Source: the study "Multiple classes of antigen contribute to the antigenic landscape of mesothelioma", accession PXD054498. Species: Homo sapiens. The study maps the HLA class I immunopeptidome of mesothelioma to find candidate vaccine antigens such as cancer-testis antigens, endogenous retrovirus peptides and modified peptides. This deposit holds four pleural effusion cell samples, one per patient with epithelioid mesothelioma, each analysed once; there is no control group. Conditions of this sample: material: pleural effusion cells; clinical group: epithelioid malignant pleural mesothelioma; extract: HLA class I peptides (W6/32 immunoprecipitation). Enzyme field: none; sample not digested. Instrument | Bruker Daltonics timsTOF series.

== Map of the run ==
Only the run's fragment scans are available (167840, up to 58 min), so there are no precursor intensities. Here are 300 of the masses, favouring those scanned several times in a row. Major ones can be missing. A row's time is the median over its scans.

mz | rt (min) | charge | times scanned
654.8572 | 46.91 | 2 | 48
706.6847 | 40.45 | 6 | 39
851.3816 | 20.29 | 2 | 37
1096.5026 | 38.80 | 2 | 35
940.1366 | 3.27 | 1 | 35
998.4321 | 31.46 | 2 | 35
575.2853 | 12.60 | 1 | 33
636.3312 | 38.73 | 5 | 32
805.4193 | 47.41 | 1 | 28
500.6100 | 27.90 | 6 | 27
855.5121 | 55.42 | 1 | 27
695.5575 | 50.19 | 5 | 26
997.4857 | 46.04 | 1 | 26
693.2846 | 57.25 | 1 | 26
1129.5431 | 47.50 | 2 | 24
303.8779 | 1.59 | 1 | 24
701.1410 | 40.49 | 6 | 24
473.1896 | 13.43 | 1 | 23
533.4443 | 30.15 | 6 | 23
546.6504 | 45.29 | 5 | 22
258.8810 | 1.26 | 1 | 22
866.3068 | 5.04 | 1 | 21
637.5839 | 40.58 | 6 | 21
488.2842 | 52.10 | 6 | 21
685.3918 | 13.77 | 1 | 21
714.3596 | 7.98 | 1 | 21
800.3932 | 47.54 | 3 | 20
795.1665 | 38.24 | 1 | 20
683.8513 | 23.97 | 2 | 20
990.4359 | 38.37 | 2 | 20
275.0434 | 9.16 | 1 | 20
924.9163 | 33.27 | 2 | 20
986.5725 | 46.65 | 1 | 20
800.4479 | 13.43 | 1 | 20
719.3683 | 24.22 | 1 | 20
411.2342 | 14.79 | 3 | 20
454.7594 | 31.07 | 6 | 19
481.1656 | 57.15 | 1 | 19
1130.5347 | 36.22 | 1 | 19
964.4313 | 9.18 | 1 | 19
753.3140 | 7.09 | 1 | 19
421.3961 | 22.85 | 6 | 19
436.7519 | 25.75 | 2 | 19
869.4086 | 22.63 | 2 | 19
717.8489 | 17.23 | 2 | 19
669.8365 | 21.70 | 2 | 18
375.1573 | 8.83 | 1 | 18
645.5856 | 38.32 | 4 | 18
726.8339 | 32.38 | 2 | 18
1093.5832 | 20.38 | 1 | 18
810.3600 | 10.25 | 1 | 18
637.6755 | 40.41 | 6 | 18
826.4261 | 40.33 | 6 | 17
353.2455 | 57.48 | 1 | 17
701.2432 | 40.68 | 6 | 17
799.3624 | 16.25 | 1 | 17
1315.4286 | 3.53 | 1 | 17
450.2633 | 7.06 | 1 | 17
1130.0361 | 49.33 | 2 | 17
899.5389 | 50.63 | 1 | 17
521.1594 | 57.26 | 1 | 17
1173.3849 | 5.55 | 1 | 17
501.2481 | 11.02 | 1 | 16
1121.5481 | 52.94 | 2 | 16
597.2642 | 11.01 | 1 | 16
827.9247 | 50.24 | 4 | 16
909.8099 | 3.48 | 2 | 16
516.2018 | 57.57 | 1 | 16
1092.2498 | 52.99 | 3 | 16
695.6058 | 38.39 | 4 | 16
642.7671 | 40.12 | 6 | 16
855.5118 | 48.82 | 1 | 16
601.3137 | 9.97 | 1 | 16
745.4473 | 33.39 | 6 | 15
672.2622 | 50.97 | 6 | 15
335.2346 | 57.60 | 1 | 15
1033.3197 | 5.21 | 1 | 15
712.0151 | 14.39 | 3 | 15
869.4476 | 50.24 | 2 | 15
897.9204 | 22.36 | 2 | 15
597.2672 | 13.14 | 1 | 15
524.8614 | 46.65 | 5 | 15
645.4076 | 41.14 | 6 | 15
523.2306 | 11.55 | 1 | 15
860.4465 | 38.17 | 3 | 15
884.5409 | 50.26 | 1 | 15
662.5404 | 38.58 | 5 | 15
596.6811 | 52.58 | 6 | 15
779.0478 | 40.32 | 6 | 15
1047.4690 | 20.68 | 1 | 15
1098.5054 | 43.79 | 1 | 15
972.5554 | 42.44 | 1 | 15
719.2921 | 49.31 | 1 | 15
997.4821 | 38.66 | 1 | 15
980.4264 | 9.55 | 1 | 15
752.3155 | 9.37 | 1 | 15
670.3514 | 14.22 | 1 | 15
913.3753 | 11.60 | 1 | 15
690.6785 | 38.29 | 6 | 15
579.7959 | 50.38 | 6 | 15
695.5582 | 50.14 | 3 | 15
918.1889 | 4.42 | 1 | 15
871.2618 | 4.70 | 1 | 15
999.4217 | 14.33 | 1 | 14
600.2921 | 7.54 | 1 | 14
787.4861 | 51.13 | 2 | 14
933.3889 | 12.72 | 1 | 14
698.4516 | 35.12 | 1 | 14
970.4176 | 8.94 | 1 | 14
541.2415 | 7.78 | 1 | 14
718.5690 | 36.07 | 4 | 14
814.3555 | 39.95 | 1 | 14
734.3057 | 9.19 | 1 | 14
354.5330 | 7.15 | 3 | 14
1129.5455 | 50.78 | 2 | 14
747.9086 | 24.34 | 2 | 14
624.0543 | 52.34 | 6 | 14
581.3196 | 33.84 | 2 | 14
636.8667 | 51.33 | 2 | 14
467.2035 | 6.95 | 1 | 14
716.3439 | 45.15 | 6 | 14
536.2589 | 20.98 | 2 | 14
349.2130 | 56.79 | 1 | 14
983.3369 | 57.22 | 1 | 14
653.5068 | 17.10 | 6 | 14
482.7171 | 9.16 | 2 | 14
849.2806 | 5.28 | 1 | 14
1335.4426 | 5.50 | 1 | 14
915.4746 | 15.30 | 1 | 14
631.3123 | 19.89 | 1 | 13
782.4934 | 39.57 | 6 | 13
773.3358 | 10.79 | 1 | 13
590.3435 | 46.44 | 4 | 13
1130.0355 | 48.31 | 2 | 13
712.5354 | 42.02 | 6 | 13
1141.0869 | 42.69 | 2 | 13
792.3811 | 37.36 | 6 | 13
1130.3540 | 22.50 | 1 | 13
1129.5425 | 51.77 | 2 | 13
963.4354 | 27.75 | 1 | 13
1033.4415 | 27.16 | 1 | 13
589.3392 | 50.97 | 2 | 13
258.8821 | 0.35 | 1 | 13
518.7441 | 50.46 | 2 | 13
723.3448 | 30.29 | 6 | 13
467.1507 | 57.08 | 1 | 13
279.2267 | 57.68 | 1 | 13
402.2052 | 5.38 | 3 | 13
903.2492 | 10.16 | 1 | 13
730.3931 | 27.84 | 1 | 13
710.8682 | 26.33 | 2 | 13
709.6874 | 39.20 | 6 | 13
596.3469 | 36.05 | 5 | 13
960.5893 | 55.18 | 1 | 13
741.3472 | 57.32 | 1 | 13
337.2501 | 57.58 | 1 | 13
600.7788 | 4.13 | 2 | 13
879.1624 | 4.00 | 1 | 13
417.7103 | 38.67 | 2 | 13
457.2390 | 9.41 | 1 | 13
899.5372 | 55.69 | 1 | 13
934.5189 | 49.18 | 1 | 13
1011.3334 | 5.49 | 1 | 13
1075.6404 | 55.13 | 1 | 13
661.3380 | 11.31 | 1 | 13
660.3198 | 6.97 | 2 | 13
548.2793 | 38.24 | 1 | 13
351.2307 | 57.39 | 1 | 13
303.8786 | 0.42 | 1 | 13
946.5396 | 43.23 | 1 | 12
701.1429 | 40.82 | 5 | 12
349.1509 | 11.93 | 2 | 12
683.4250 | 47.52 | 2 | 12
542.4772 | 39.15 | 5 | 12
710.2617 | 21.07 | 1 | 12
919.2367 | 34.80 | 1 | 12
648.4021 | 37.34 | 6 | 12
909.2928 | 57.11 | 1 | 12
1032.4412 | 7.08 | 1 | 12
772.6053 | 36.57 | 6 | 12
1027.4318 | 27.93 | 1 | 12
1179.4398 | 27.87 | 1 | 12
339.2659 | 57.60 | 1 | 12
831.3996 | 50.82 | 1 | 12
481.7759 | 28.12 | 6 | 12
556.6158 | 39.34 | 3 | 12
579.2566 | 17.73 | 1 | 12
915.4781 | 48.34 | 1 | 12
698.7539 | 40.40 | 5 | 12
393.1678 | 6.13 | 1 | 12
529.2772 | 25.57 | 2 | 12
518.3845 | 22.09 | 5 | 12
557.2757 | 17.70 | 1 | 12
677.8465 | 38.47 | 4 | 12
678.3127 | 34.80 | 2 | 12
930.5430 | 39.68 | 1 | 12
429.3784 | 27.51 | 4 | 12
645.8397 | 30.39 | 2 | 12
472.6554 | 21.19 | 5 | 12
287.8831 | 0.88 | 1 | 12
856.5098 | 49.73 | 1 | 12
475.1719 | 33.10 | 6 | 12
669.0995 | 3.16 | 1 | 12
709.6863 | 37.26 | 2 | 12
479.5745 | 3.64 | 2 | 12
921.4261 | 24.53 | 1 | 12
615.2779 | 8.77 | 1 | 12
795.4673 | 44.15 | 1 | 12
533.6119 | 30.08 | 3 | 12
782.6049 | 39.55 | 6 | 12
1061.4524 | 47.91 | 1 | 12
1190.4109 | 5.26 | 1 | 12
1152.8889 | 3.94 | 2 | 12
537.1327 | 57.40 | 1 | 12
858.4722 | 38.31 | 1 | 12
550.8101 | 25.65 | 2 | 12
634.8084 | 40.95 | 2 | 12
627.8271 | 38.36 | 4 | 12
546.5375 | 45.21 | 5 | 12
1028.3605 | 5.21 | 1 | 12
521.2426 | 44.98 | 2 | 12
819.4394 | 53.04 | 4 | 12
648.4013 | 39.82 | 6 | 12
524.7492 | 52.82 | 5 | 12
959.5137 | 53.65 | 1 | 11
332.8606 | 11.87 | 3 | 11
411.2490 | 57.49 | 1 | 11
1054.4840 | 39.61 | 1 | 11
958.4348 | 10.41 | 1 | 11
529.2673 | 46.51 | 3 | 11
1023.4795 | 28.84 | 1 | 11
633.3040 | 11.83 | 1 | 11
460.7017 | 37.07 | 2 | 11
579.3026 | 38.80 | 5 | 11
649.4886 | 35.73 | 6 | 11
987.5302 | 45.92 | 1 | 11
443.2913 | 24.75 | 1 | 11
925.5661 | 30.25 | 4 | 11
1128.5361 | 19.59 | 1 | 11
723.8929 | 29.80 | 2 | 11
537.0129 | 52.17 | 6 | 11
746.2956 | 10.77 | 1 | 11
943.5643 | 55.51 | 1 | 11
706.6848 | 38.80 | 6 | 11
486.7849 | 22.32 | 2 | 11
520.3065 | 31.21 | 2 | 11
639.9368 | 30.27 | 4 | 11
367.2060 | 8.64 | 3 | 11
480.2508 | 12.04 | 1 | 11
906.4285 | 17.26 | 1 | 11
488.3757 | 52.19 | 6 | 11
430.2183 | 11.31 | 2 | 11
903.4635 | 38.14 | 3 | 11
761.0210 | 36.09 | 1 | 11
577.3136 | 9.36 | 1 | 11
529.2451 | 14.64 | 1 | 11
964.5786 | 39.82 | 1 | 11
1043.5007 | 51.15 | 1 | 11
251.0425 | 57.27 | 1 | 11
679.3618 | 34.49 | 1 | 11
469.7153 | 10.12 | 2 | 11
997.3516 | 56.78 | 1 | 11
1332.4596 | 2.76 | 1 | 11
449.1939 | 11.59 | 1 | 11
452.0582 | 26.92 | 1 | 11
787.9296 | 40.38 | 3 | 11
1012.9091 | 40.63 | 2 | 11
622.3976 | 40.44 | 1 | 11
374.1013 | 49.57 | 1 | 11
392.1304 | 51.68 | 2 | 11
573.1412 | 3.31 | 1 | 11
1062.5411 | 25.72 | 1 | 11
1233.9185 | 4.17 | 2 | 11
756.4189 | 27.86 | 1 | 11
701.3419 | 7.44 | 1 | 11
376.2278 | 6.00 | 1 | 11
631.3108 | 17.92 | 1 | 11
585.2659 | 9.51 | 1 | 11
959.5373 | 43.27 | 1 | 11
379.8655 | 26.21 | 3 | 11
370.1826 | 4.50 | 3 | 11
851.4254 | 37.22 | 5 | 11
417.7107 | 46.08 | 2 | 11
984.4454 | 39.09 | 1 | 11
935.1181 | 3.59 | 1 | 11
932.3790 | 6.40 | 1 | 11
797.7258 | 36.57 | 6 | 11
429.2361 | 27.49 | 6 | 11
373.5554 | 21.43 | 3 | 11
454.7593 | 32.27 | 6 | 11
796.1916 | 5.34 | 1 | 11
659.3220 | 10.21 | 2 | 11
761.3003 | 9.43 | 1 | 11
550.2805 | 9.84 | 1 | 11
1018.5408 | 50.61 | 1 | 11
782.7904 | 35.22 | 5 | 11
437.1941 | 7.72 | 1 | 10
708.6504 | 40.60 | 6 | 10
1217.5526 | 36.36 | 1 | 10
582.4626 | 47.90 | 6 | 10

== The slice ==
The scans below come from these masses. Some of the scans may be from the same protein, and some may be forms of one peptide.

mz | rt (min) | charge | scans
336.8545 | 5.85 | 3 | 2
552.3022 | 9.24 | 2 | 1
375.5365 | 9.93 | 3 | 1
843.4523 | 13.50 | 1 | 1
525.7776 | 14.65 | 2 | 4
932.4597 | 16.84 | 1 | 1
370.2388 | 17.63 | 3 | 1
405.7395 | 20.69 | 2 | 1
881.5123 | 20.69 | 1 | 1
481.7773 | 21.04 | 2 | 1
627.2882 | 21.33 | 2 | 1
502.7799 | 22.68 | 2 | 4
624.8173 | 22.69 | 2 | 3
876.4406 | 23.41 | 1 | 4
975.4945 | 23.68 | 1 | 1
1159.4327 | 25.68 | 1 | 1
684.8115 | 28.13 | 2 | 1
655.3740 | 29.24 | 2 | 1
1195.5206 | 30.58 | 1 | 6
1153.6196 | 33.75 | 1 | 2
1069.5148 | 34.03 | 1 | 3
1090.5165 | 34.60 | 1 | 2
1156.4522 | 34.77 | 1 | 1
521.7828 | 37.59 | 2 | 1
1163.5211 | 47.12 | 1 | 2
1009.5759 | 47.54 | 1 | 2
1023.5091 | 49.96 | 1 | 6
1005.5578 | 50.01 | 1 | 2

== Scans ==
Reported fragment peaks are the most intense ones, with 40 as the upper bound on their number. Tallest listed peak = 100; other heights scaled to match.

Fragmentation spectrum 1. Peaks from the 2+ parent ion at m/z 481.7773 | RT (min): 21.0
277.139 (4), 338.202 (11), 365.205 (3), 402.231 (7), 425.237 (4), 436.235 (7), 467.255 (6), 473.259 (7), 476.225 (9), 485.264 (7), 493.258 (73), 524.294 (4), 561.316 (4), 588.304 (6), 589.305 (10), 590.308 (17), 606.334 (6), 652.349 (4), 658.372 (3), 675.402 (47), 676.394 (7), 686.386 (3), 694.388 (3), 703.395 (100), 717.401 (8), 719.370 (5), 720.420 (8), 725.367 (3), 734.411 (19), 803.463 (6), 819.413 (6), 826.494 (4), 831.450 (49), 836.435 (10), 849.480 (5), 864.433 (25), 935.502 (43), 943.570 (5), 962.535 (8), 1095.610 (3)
Marked peaks:
b3 +HRA 365.21
b4 +A 436.24
b5 +G 493.26
b6 +P 590.31
b7 +L 703.40
b8 +Q 831.45
y7-NH3 652.35
b2-NH3 277.14
b5-NH3 476.23
a7 675.40
a8 803.46
precursor-NH3²⁺ 473.26
precursor 962.54
a7 M+1 676.39
Top hit: HRAAGPLQL (almost certain, 99%)

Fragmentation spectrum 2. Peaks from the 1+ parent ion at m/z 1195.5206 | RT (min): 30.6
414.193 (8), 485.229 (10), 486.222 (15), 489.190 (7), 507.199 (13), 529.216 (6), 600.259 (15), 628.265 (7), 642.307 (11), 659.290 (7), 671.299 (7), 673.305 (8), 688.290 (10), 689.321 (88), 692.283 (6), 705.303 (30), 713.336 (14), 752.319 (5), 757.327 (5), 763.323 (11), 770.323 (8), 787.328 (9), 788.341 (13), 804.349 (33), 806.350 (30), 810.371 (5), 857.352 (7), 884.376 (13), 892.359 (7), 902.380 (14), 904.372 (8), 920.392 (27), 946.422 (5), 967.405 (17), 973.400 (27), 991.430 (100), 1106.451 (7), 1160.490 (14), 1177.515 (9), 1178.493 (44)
Marked peaks:
y6 689.32
y7 +D 804.35
y8 +Y 967.41
b4 507.20
b6 +PT 705.30
b7 +T 806.35
b8 +N 920.39
b9 +A 991.43
y7-NH3 787.33
b7-H2O 788.34
b8-H2O 902.38
precursor-H2O 1177.52
precursor-NH3 1178.49
int PTTN 414.19
int PTTNA 485.23
Top hit: EVYDPTTNAW (almost certain, 99%)

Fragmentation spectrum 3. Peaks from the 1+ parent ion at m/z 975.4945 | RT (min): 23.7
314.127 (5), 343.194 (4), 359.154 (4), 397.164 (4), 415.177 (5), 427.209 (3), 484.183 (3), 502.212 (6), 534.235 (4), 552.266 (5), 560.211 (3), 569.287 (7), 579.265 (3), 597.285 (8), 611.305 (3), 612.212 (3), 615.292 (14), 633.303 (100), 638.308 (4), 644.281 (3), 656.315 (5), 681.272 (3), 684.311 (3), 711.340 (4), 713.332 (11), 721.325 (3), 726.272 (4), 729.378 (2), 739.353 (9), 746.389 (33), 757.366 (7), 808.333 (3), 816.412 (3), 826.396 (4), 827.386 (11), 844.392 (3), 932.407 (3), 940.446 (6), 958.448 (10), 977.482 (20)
Marked peaks:
y6 633.30
y7 +L 746.39
b3 +TQL 343.19
b5 +PE 569.29
b6 +S 656.32
b7 +T 757.37
b8 +S 844.39
y6-H2O 615.29
b5-NH3 552.27
b6-H2O 638.31
b7-H2O 739.35
a7 729.38
a8 816.41
int PES 314.13
int PEST 415.18
int LPES 427.21
int PESTS 502.21
Top hit: TQLPESTSL (almost certain, 99%)

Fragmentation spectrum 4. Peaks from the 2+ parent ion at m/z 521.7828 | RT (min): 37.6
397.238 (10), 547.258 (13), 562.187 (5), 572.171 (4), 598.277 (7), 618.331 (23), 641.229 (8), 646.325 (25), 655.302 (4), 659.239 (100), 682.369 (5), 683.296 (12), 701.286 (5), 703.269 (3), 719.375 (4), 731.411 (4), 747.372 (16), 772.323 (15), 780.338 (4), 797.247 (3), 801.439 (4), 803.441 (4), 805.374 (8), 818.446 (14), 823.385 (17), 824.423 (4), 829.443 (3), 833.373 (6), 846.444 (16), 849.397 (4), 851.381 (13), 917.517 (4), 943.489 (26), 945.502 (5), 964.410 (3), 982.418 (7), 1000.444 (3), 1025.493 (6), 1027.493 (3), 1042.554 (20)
Marked peaks:
y5 646.33
y7 +SI 846.44
y8 +V 945.50
b4 397.24
precursor 1042.55
Top hit: PVSIFGYFI (about even, 50%); else VPSIFHLTE (less likely, 20%); else other (less likely, 30%)

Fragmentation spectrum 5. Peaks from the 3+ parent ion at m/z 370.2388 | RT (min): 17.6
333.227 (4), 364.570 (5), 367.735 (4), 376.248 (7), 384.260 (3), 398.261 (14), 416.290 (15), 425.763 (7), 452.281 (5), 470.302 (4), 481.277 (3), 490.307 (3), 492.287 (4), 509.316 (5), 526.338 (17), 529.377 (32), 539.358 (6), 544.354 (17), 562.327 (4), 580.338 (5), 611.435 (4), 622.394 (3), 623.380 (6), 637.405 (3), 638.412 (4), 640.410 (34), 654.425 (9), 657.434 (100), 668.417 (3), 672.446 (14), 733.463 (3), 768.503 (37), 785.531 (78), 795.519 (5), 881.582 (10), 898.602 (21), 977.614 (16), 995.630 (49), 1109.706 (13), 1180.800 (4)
Marked peaks:
y3 +LRK 416.29
y4 +L 529.38
y6 +GA 657.43
y10²⁺ 526.34
b5 452.28
b7 +GA 580.34
y6-NH3 640.41
b7-H2O 562.33
precursor-NH3³⁺ 364.57
Top hit: GPAIIGALLRK (less likely, 35%); else SLLPVLPEKL (less likely, 15%); else other (about even, 50%)

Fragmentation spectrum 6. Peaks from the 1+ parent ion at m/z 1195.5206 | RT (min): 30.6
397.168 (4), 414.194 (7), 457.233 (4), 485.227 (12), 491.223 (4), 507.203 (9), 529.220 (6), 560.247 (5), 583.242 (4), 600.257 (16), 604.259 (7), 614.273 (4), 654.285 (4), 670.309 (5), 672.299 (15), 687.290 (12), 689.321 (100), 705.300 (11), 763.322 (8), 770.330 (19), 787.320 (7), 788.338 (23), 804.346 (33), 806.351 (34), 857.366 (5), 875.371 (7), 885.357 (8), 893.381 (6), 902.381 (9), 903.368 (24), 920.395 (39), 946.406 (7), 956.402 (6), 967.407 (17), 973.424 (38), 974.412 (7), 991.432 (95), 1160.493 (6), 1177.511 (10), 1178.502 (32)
Same precursor as scan 2 and at about the same time. Recurring here: scan 2's b4, b6, b7, b8, b9, y6, y7 and y8.
Marked peaks:
y4 491.22
y6 +PT 689.32
y7 +D 804.35
y8 +Y 967.41
b4 507.20
b5 +P 604.26
b6 +T 705.30
b7 +T 806.35
b8 +N 920.40
b9 +A 991.43
y6-NH3 672.30
y7-NH3 787.32
b6-H2O 687.29
b7-H2O 788.34
b8-H2O 902.38
b8-NH3 903.37
b9-H2O 973.42
b9-NH3 974.41
precursor-H2O 1177.51
precursor-NH3 1178.50
int PTTN 414.19
int PTTNA 485.23
Top hit: EVYDPTTNAW (almost certain, 99%)

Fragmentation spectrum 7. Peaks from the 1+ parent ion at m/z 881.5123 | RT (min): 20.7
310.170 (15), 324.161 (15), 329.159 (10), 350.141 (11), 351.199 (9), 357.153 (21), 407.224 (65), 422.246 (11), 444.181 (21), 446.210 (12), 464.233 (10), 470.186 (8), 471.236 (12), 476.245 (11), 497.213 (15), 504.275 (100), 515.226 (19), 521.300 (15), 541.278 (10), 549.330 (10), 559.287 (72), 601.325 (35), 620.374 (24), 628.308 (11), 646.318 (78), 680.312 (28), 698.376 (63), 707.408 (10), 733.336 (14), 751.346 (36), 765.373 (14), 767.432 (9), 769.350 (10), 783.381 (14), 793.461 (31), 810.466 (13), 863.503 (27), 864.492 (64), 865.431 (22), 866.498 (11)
Marked peaks:
y8 810.47
b5 422.25
b6 +V 521.30
b7 +V 620.37
b8 +S 707.41
y8-NH3 793.46
precursor-H2O 863.50
precursor-NH3 864.49
Top hit: APPGVVVSR (highly likely, 95%)
Looks chimeric with: VHSPAGMAL (1+), giving b3 324.16, y6 559.29, y7 646.32, b7 680.31, b8 751.35, y8 783.38

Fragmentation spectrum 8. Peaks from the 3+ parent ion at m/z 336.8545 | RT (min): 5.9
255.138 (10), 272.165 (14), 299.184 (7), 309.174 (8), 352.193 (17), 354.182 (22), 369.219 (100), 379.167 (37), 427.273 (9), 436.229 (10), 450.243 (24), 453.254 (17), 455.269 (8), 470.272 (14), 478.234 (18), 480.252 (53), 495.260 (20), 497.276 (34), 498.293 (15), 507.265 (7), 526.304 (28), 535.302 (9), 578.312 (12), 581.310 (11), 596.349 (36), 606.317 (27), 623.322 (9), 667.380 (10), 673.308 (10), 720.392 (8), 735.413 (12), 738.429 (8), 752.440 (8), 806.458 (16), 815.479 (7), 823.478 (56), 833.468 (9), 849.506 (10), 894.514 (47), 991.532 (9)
Marked peaks:
y2 +PR 272.17
y3 +P 369.22
y4 +Q 497.28
y5 +V 596.35
y6 +R 752.44
y7 +A 823.48
y8 +A 894.51
y2-NH3 255.14
y3-NH3 352.19
y4-NH3 480.25
y6-NH3 735.41
y7-NH3 806.46
b5-NH3 495.26
b6-NH3 623.32
int ARVQ 455.27
Top hit: NAARVQPPR (highly likely, 90%)

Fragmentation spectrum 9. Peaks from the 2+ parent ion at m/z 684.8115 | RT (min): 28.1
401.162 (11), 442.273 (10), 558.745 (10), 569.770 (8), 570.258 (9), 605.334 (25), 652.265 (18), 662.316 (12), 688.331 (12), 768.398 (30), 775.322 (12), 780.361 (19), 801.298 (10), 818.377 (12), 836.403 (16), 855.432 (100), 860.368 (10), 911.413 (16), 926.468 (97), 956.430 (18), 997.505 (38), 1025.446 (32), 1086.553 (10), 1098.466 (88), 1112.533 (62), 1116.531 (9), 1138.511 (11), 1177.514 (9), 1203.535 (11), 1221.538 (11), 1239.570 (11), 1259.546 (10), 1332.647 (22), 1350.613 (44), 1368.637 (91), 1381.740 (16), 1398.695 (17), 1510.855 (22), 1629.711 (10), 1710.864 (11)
Marked peaks:
y5 652.27
y6 +K 780.36
y7 +M 911.41
y8 +N 1025.45
y9 +I 1138.51
y9²⁺ 569.77
y10 +T 1239.57
b9 1116.53
b9²⁺ 558.75
b10 +S 1203.54
y10-H2O 1221.54
b7-H2O 836.40
b9-H2O 1098.47
Top hit: ETINMKHFDSF (almost certain, 99%)

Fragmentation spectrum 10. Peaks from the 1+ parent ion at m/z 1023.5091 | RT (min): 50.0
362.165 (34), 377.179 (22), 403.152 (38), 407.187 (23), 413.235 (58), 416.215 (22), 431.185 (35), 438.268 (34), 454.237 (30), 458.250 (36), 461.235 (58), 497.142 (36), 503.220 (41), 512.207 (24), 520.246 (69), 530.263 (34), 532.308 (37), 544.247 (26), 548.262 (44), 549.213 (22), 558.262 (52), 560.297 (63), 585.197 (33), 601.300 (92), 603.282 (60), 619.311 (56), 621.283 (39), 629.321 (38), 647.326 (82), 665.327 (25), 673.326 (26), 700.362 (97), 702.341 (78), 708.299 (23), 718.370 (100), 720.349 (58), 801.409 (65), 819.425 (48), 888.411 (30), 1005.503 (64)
Marked peaks:
y3 +ATW 377.18
b4 413.24
b5 +F 560.30
b6 +S 647.33
b7 +A 718.37
b8 +T 819.43
y6-H2O 708.30
b6-H2O 629.32
b7-H2O 700.36
b8-H2O 801.41
a5 532.31
precursor-H2O 1005.50
int VDF 362.17
int FSAT 407.19
int VVDF 461.24
Top hit: VVVDFSATW (almost certain, 99%)

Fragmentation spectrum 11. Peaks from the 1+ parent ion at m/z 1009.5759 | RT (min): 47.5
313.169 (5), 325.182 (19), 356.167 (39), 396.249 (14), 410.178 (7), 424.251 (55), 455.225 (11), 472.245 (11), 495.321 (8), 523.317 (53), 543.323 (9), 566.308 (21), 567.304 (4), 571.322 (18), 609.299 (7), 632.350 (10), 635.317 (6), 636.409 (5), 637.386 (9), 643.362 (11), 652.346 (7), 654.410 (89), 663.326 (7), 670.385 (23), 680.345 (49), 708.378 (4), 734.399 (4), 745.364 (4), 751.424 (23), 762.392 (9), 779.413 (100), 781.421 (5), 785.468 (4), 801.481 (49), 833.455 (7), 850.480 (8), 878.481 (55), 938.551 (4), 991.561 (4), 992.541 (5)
Marked peaks:
y6 654.41
y7 +F 801.48
y8 +H 938.55
b3 +AHF 356.17
b5 +PI 566.31
b6 +N 680.35
b7 +V 779.41
b8 +V 878.48
y6-NH3 637.39
b6-NH3 663.33
b7-NH3 762.39
a6 652.35
a7 751.42
a8 850.48
precursor-H2O 991.56
precursor-NH3 992.54
int PIN 325.18
int PINV 424.25
int FPIN 472.25
int PINVV 523.32
b5 M+1 567.30
Top hit: AHFPINVVI (almost certain, 99%)

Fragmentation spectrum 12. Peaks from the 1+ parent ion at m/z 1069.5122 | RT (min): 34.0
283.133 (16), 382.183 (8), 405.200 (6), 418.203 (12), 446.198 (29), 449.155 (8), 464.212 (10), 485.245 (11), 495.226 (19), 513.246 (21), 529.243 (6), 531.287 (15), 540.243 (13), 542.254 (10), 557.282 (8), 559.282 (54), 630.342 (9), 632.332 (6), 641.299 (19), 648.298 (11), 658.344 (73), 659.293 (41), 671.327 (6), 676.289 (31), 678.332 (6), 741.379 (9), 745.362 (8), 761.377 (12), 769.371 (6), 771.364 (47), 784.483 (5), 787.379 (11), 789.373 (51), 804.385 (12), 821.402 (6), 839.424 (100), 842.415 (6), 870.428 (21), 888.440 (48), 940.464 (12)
Marked peaks:
y7 839.42
y8 +T 940.46
b6 676.29
b7 +L 789.37
b8 +V 888.44
b7-H2O 771.36
b8-H2O 870.43
a6 648.30
a7 761.38
int PGQ 283.13
int PGQY 446.20
int PGQYL 559.28
int PGQYLV 658.34
Top hit: ETPGQYLVY (almost certain, 99%)

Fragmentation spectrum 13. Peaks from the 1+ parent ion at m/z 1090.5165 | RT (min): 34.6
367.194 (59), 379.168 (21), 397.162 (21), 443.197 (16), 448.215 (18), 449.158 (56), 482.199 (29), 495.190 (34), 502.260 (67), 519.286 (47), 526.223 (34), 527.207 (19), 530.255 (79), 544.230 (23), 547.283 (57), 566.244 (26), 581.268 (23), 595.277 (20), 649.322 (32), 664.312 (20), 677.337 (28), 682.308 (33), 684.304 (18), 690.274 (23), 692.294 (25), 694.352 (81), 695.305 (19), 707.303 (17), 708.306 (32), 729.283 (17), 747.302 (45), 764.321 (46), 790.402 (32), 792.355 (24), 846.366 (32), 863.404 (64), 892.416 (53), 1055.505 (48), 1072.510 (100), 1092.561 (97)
Marked peaks:
y3 +NTY 397.16
y4 +F 544.23
y5 +Y 707.30
y6 +G 764.32
y7 +V 863.40
b5 547.28
b6 +F 694.35
y4-H2O 526.22
y4-NH3 527.21
y5-NH3 690.27
y6-NH3 747.30
y7-NH3 846.37
b4-NH3 367.19
b5-NH3 530.26
b6-NH3 677.34
b7-H2O 790.40
b8-NH3 892.42
a5 519.29
precursor-H2O 1072.51
int GYFN 482.20
Top hit: QVVGYFNTY (almost certain, 99%)

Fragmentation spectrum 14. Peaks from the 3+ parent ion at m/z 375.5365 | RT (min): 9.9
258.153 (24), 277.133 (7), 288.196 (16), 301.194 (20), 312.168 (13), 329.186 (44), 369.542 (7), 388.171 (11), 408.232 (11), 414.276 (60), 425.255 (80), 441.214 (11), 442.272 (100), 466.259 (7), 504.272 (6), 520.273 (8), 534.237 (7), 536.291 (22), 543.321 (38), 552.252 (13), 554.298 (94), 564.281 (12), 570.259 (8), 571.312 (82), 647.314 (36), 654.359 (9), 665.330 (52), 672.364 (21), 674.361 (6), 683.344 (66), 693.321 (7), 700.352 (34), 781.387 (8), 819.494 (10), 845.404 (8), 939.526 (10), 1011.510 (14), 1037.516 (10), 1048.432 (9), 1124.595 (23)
Marked peaks:
y2 +RL 288.20
y3 +H 425.26
y4 +E 554.30
y5 +E 683.34
b2 +TR 258.15
b3 +A 329.19
b4 +L 442.27
b5 +E 571.31
b6 +E 700.35
y3-NH3 408.23
y4-H2O 536.29
y5-H2O 665.33
a3 301.19
a4 414.28
a5 543.32
a6 672.36
precursor 1124.60
int EEHR 552.25
Top hit: TRALEEHRL (highly likely, 90%)

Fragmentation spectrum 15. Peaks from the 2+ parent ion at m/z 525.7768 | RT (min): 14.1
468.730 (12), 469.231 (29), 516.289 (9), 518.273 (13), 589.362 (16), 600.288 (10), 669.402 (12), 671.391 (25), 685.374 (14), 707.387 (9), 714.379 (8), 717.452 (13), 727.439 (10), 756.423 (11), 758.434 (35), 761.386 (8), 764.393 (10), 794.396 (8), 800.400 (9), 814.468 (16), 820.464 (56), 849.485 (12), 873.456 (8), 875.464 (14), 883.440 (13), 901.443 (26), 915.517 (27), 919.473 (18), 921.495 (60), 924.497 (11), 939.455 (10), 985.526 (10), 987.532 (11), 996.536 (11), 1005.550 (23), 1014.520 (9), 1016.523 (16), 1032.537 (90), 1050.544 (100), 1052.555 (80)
Marked peaks:
y5 589.36
y6 +K 717.45
y7 +C 820.46
y8 +T 921.50
b8 919.47
b5-H2O 600.29
b7-H2O 800.40
b8-H2O 901.44
precursor 1050.54
Top hit: ETCKRISTI (highly likely, 95%)

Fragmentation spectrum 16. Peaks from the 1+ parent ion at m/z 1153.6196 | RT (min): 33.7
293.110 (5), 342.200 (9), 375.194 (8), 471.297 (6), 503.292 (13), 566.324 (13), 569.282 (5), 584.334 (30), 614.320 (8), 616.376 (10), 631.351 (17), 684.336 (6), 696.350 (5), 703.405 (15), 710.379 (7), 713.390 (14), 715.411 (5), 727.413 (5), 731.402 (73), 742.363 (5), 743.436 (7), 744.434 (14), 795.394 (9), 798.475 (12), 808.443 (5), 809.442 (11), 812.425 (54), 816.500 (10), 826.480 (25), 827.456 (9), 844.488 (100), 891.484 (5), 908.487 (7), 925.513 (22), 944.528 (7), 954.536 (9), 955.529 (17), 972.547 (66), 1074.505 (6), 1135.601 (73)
Marked peaks:
y5 684.34
y6 +K 812.43
y7 +I 925.51
b3 +EVI 342.20
b5 +KN 584.33
b6 +F 731.40
b7 +I 844.49
b8 +Q 972.55
y6-NH3 795.39
y7-NH3 908.49
b5-H2O 566.32
b6-H2O 713.39
b7-H2O 826.48
b7-NH3 827.46
b8-H2O 954.54
b8-NH3 955.53
a6 703.41
a7 816.50
precursor-H2O 1135.60
int NFI 375.19
int IKNF 503.29
Top hit: EVIKNFIQY (almost certain, 99%)

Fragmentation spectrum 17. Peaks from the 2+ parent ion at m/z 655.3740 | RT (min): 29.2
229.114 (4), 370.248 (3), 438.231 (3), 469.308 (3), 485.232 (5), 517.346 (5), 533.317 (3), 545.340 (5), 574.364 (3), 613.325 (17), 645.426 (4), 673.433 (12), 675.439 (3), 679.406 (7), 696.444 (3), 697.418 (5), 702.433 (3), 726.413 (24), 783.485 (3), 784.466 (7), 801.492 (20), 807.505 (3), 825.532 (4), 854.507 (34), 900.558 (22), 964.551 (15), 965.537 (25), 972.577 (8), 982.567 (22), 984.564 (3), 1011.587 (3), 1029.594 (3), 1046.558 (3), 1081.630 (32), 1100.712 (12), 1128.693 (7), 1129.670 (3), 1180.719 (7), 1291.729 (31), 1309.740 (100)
Marked peaks:
y4 485.23
y5 +K 613.33
y6 +L 726.41
y7 +K 854.51
y8 +Q 982.57
y9 +V 1081.63
y10 +V 1180.72
b2 +EV 229.11
b6 697.42
b7 +K 825.53
b8 +F 972.58
b9 +G 1029.59
b10 +V 1128.69
y8-NH3 965.54
b4-H2O 438.23
b6-H2O 679.41
b7-H2O 807.51
b9-H2O 1011.59
precursor 1309.74
int QKL 370.25
int VQKL 469.31
int KLKF 517.35
Top hit: EVVQKLKFGVY (almost certain, 99%)

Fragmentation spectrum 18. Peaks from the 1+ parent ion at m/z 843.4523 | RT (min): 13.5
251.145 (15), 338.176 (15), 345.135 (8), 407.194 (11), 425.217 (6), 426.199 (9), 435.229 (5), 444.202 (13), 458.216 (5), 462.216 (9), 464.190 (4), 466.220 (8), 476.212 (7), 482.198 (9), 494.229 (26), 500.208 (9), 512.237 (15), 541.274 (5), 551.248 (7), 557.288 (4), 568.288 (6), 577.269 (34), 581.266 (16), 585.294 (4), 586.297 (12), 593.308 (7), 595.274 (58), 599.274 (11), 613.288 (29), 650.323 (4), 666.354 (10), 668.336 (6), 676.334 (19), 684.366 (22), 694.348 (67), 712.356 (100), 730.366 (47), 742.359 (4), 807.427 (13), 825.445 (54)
Marked peaks:
y6 593.31
y7 +H 730.37
b2 +IH 251.15
b3 +S 338.18
b4 +S 425.22
b5 +S 512.24
b6 +T 613.29
b7 +V 712.36
b4-H2O 407.19
b5-H2O 494.23
b6-H2O 595.27
b7-H2O 694.35
a6 585.29
a7 684.37
precursor-H2O 825.45
Top hit: IHSSSTVL (almost certain, 99%)

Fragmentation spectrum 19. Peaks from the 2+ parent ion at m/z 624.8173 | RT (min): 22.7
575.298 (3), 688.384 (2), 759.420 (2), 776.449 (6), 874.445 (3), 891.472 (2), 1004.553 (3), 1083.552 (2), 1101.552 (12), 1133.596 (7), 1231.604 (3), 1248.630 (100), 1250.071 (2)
Marked peaks:
y7 776.45
y8 +D 891.47
y9 +I 1004.55
y10 +E 1133.60
b10 1083.55
y5-NH3 575.30
y6-NH3 688.38
y7-NH3 759.42
y8-NH3 874.45
precursor 1248.63
Top hit: DEIDAIGGRRF (almost certain, 99%)

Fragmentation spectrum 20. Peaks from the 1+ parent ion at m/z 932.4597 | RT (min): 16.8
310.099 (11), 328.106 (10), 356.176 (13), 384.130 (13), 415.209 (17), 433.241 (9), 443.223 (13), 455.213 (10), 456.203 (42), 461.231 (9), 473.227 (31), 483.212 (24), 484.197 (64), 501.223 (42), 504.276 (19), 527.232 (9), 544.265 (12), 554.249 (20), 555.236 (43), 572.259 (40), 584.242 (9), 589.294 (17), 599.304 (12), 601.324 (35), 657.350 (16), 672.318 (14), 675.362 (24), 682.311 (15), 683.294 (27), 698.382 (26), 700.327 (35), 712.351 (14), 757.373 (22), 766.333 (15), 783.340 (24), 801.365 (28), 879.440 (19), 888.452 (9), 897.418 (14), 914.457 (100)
Marked peaks:
y7 675.36
b5 501.22
b6 +A 572.26
b7 +Q 700.33
b8 +T 801.37
y4-NH3 415.21
y7-H2O 657.35
b5-H2O 483.21
b5-NH3 484.20
b6-H2O 554.25
b6-NH3 555.24
b7-H2O 682.31
b7-NH3 683.29
b8-H2O 783.34
a5 473.23
a6 544.27
a7 672.32
precursor-H2O 914.46
Top hit: QESGVAQTL (almost certain, 99%)

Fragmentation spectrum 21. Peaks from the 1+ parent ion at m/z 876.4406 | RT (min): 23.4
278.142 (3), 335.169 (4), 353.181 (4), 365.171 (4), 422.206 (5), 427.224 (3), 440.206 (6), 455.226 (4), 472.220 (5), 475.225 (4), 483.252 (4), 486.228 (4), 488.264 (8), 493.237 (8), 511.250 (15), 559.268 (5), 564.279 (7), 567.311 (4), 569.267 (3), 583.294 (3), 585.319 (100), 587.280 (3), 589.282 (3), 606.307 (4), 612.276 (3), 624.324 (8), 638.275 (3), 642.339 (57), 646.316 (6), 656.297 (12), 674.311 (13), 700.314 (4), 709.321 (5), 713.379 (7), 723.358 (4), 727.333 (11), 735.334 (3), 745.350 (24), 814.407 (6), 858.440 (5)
Marked peaks:
y5 488.26
y6 +P 585.32
y7 +G 642.34
y8 +A 713.38
b5 486.23
b6 +T 587.28
b7 +S 674.31
b8 +A 745.35
y6-H2O 567.31
y7-H2O 624.32
b6-H2O 569.27
b7-H2O 656.30
b8-H2O 727.33
a7 646.32
precursor-H2O 858.44
int GPPT 353.18
Top hit: YAGPPTSAL (almost certain, 99%)

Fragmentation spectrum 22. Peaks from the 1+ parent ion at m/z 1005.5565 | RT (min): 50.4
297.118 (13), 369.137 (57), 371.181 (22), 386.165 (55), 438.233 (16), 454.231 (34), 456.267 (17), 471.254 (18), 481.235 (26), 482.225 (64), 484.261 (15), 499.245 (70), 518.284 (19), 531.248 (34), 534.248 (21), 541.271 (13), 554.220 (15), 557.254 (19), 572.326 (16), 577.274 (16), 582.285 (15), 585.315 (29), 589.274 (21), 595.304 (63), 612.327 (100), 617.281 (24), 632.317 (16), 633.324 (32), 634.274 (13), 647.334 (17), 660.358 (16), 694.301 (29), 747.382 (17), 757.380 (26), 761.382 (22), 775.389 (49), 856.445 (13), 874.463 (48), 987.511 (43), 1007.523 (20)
Marked peaks:
b4 386.17
b5 +I 499.25
b6 +I 612.33
b7 +Y 775.39
b8 +V 874.46
b4-NH3 369.14
b5-H2O 481.24
b6-NH3 595.30
b7-H2O 757.38
b8-H2O 856.45
a5 471.25
Top hit: QEGAIIYVI (almost certain, 99%)

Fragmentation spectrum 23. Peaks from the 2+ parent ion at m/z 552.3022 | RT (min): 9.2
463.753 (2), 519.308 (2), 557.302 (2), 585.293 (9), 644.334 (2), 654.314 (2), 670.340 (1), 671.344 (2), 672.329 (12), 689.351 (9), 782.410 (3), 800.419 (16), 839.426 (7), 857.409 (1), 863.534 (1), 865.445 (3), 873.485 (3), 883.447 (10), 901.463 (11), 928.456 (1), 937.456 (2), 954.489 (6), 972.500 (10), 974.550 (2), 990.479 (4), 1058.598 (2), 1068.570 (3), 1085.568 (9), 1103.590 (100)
Marked peaks:
y5 519.31
y9 974.55
b5 585.29
b6 +S 672.33
b7 +K 800.42
b8 +T 901.46
b9 +A 972.50
b6-H2O 654.31
b7-H2O 782.41
b8-H2O 883.45
b9-H2O 954.49
a5 557.30
a6 644.33
precursor 1103.59
Top hit: EREAVSKTAL (almost certain, 99%)

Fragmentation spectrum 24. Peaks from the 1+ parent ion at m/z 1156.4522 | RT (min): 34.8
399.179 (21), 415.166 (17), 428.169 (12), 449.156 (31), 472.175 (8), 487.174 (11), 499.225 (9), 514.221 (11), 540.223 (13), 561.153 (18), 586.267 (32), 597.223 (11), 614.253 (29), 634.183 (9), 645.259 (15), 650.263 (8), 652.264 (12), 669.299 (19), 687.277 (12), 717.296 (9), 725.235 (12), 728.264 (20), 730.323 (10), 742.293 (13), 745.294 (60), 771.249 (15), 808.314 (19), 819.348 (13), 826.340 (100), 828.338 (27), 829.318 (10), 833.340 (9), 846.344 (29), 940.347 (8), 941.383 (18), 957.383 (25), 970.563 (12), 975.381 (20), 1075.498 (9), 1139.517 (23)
Marked peaks:
y6 826.34
b5 614.25
b6 +M 745.29
b7 +T 846.34
b8 +E 975.38
b5-NH3 597.22
b6-NH3 728.26
b7-NH3 829.32
a5 586.27
a6 717.30
int PWMTE 645.26
Top hit: SENPWMTEY (almost certain, 99%)

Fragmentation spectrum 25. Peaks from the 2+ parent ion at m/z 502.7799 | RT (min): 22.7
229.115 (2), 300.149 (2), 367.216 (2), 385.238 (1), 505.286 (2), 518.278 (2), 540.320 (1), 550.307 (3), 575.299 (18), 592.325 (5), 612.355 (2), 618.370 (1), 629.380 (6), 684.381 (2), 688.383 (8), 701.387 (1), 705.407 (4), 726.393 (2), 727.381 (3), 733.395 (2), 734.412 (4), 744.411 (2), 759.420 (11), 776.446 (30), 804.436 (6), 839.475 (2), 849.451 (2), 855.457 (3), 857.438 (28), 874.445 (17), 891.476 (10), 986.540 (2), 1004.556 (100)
Compared with scan 19, the neutral mass is about 244.07 Da lighter. Shared peaks include that scan's y7 and y8. Moved by the same mass: scan 19's b10 to 839.48 (b8 here).
Marked peaks:
y5 592.33
y6 +I 705.41
y7 +A 776.45
y8 +D 891.48
b2 +ID 229.12
b3 +A 300.15
b8 839.48
y4-NH3 518.28
y5-NH3 575.30
y6-NH3 688.38
y7-NH3 759.42
y8-NH3 874.45
precursor 1004.56
Top hit: IDAIGGRRF (almost certain, 99%)

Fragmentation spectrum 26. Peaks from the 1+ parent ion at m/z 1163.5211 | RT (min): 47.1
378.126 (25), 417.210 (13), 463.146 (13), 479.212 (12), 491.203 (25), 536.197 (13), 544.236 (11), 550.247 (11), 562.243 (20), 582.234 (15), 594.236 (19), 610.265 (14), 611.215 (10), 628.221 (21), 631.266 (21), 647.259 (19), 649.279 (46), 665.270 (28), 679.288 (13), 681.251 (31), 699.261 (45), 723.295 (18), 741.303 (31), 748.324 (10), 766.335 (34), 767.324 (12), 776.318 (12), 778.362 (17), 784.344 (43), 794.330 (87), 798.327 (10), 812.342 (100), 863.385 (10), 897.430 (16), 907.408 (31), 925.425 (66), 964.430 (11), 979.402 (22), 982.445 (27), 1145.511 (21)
Marked peaks:
y8 979.40
b5 562.24
b6 +S 649.28
b7 +Y 812.34
b8 +L 925.43
b9 +G 982.45
b5-H2O 544.24
b6-H2O 631.27
b7-H2O 794.33
b8-H2O 907.41
b9-H2O 964.43
a7 784.34
a8 897.43
precursor-H2O 1145.51
int FDD 378.13
int DSYL 479.21
int IFDD 491.20
Top hit: AIFDDSYLGY (almost certain, 99%)

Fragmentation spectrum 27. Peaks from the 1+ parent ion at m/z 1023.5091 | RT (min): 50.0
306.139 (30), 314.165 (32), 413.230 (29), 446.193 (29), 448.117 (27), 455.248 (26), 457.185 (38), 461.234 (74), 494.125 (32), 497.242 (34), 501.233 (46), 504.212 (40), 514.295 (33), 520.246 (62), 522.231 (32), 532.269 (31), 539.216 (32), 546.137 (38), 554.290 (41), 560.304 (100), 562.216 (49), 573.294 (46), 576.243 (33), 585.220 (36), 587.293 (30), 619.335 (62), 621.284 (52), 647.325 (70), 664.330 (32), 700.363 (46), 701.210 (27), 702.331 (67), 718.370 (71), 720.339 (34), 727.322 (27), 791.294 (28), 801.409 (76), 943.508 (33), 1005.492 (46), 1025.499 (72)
The same precursor as scan 10 and at about the same time. The peaks in common include that scan's b4, b5, b6 and b7.
Marked peaks:
y2 +TW 306.14
b4 413.23
b5 +F 560.30
b6 +S 647.33
b7 +A 718.37
y4-H2O 446.19
b7-H2O 700.36
b8-H2O 801.41
a6 619.34
precursor-H2O 1005.49
int VVD 314.17
int VVDF 461.23
Top hit: VVVDFSATW (almost certain, 99%)

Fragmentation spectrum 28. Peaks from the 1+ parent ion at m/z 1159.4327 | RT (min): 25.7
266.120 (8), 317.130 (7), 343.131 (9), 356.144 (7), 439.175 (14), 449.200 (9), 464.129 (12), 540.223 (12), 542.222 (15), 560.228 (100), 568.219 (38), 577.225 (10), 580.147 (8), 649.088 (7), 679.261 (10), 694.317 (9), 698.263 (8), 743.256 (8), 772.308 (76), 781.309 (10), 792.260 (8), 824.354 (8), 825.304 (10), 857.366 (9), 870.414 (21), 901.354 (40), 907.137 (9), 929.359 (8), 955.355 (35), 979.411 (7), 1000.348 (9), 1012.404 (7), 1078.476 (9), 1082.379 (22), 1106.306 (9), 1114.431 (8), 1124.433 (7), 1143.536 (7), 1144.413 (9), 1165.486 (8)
Marked peaks:
y4 560.23
y6 +PD 772.31
y7 +E 901.35
b8 955.36
y4-H2O 542.22
y8-H2O 1012.40
b6-H2O 679.26
int EEP 356.14
int PDPEE 568.22
Top hit: EEEPDPEEW (almost certain, 99%)

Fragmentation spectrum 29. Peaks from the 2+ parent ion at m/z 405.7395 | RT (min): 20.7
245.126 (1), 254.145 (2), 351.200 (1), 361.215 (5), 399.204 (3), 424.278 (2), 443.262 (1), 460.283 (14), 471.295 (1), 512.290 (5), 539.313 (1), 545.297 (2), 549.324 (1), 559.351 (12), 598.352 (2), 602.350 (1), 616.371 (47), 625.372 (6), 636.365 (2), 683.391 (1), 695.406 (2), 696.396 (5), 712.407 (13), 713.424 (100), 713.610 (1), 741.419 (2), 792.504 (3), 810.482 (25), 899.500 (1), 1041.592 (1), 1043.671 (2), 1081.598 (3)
Marked peaks:
y3 +VSR 361.22
y4 +V 460.28
y5 +V 559.35
y6 +G 616.37
y7 +P 713.42
b4 351.20
b7 +VVS 636.37
y7-H2O 695.41
y7-NH3 696.40
precursor 810.48
int PGV 254.15
int PGVVVS 539.31
Top hit: PPGVVVSR (almost certain, 99%)

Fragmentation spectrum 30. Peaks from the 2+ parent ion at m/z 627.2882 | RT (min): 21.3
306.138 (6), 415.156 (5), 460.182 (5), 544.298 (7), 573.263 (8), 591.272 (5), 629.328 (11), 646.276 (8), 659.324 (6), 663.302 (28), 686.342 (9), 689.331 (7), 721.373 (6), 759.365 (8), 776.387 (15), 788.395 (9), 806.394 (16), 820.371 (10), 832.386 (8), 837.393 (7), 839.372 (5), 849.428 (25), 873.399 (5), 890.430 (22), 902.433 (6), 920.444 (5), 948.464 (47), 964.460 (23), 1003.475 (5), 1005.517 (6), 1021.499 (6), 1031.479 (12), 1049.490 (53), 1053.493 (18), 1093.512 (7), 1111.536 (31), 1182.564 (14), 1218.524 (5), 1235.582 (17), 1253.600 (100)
Marked peaks:
y5 663.30
y6 +I 776.39
y7 +N 890.43
y8 +Y 1053.49
b5 591.27
b7 +KS 806.39
b8 +N 920.44
b9 +E 1049.49
y5-NH3 646.28
y6-NH3 759.37
y7-NH3 873.40
b4-H2O 460.18
b5-H2O 573.26
b7-H2O 788.40
b8-H2O 902.43
b9-H2O 1031.48
a9 1021.50
Top hit: EAYNIKSNEW (almost certain, 99%)
Looks chimeric with: AAFDQRMKTW (2+), giving y2 306.14, b6 689.33, y5 721.37, b7 820.37, y6 849.43, b8 948.46, y7 964.46, y8 1111.54, y9 1182.56

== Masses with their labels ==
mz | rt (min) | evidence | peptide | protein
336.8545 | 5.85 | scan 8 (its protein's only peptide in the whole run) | NAARVQPPR | SAMD1 (rests on one peptide)
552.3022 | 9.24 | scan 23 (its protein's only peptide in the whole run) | EREAVSKTAL | REST (rests on one peptide)
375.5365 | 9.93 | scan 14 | TRALEEHRL | EIF2B5
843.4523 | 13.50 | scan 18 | IHSSSTVL | SP3
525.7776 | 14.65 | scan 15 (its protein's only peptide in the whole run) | ETCKRISTI | RSF1 (rests on one peptide)
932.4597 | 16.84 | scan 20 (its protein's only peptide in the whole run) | QESGVAQTL | ARHGAP18 (rests on one peptide)
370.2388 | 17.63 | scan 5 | GPAIIGALLRK (only a guess) | -
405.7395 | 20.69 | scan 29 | PPGVVVSR | EIF2B5
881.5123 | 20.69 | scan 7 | APPGVVVSR | EIF2B5
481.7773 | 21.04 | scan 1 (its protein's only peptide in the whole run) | HRAAGPLQL | PSMB1 (rests on one peptide)
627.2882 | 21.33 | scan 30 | EAYNIKSNEW | KLHL2
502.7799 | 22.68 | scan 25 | IDAIGGRRF | PSMC6
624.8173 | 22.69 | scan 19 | DEIDAIGGRRF | PSMC6
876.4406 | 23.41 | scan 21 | YAGPPTSAL | AHDC1
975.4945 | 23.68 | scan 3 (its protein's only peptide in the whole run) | TQLPESTSL | NAE1 (rests on one peptide)
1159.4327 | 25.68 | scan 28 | EEEPDPEEW | SP3
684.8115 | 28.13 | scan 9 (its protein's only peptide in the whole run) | ETINMKHFDSF | ACVR1B (rests on one peptide)
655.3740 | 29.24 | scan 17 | EVVQKLKFGVY | CPNE3
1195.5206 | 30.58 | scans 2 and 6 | EVYDPTTNAW | KLHL2
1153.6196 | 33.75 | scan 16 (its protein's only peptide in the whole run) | EVIKNFIQY | EIF3L (rests on one peptide)
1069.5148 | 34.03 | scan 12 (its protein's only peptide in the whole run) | ETPGQYLVY | EXOC8 (rests on one peptide)
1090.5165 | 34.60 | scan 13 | QVVGYFNTY | CPNE3
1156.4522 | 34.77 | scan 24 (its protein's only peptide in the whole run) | SENPWMTEY | CCSAP (rests on one peptide)
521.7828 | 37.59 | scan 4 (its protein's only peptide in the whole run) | PVSIFGYFI (uncertain) | ABCD4, if the peptide is right (rests on one peptide)
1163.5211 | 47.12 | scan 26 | AIFDDSYLGY | ITGAV
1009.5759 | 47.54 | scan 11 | AHFPINVVI | RPL9
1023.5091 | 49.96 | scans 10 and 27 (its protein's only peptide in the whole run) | VVVDFSATW | TXN (rests on one peptide)
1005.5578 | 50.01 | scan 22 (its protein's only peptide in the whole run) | QEGAIIYVI | ABI2 (rests on one peptide)

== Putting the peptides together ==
- Scans 2, 6 and 30: 2 peptides of Kelch-like protein 2 (KLHL2, O95198). These scans cover residues 418-427 and 514-523 of its 593 residues.
- Scans 7, 14 and 29: 3 peptides of Translation initiation factor eIF2B subunit epsilon (EIF2B5, Q13144). These scans cover residues 7-15 and 162-170 of its 721 residues.
- Scans 13 and 17: 2 peptides of Copine-3 (CPNE3, O75131). These scans cover residues 70-80 and 514-522 of its 537 residues.
- Scans 18 and 28: 2 peptides of Transcription factor Sp3 (SP3, Q02447). These scans cover residues 552-560 and 709-716 of its 781 residues.
- Scans 19 and 25: 2 peptides of 26S proteasome regulatory subunit 10B (PSMC6, P62333). These scans cover residues 233-243 of its 389 residues.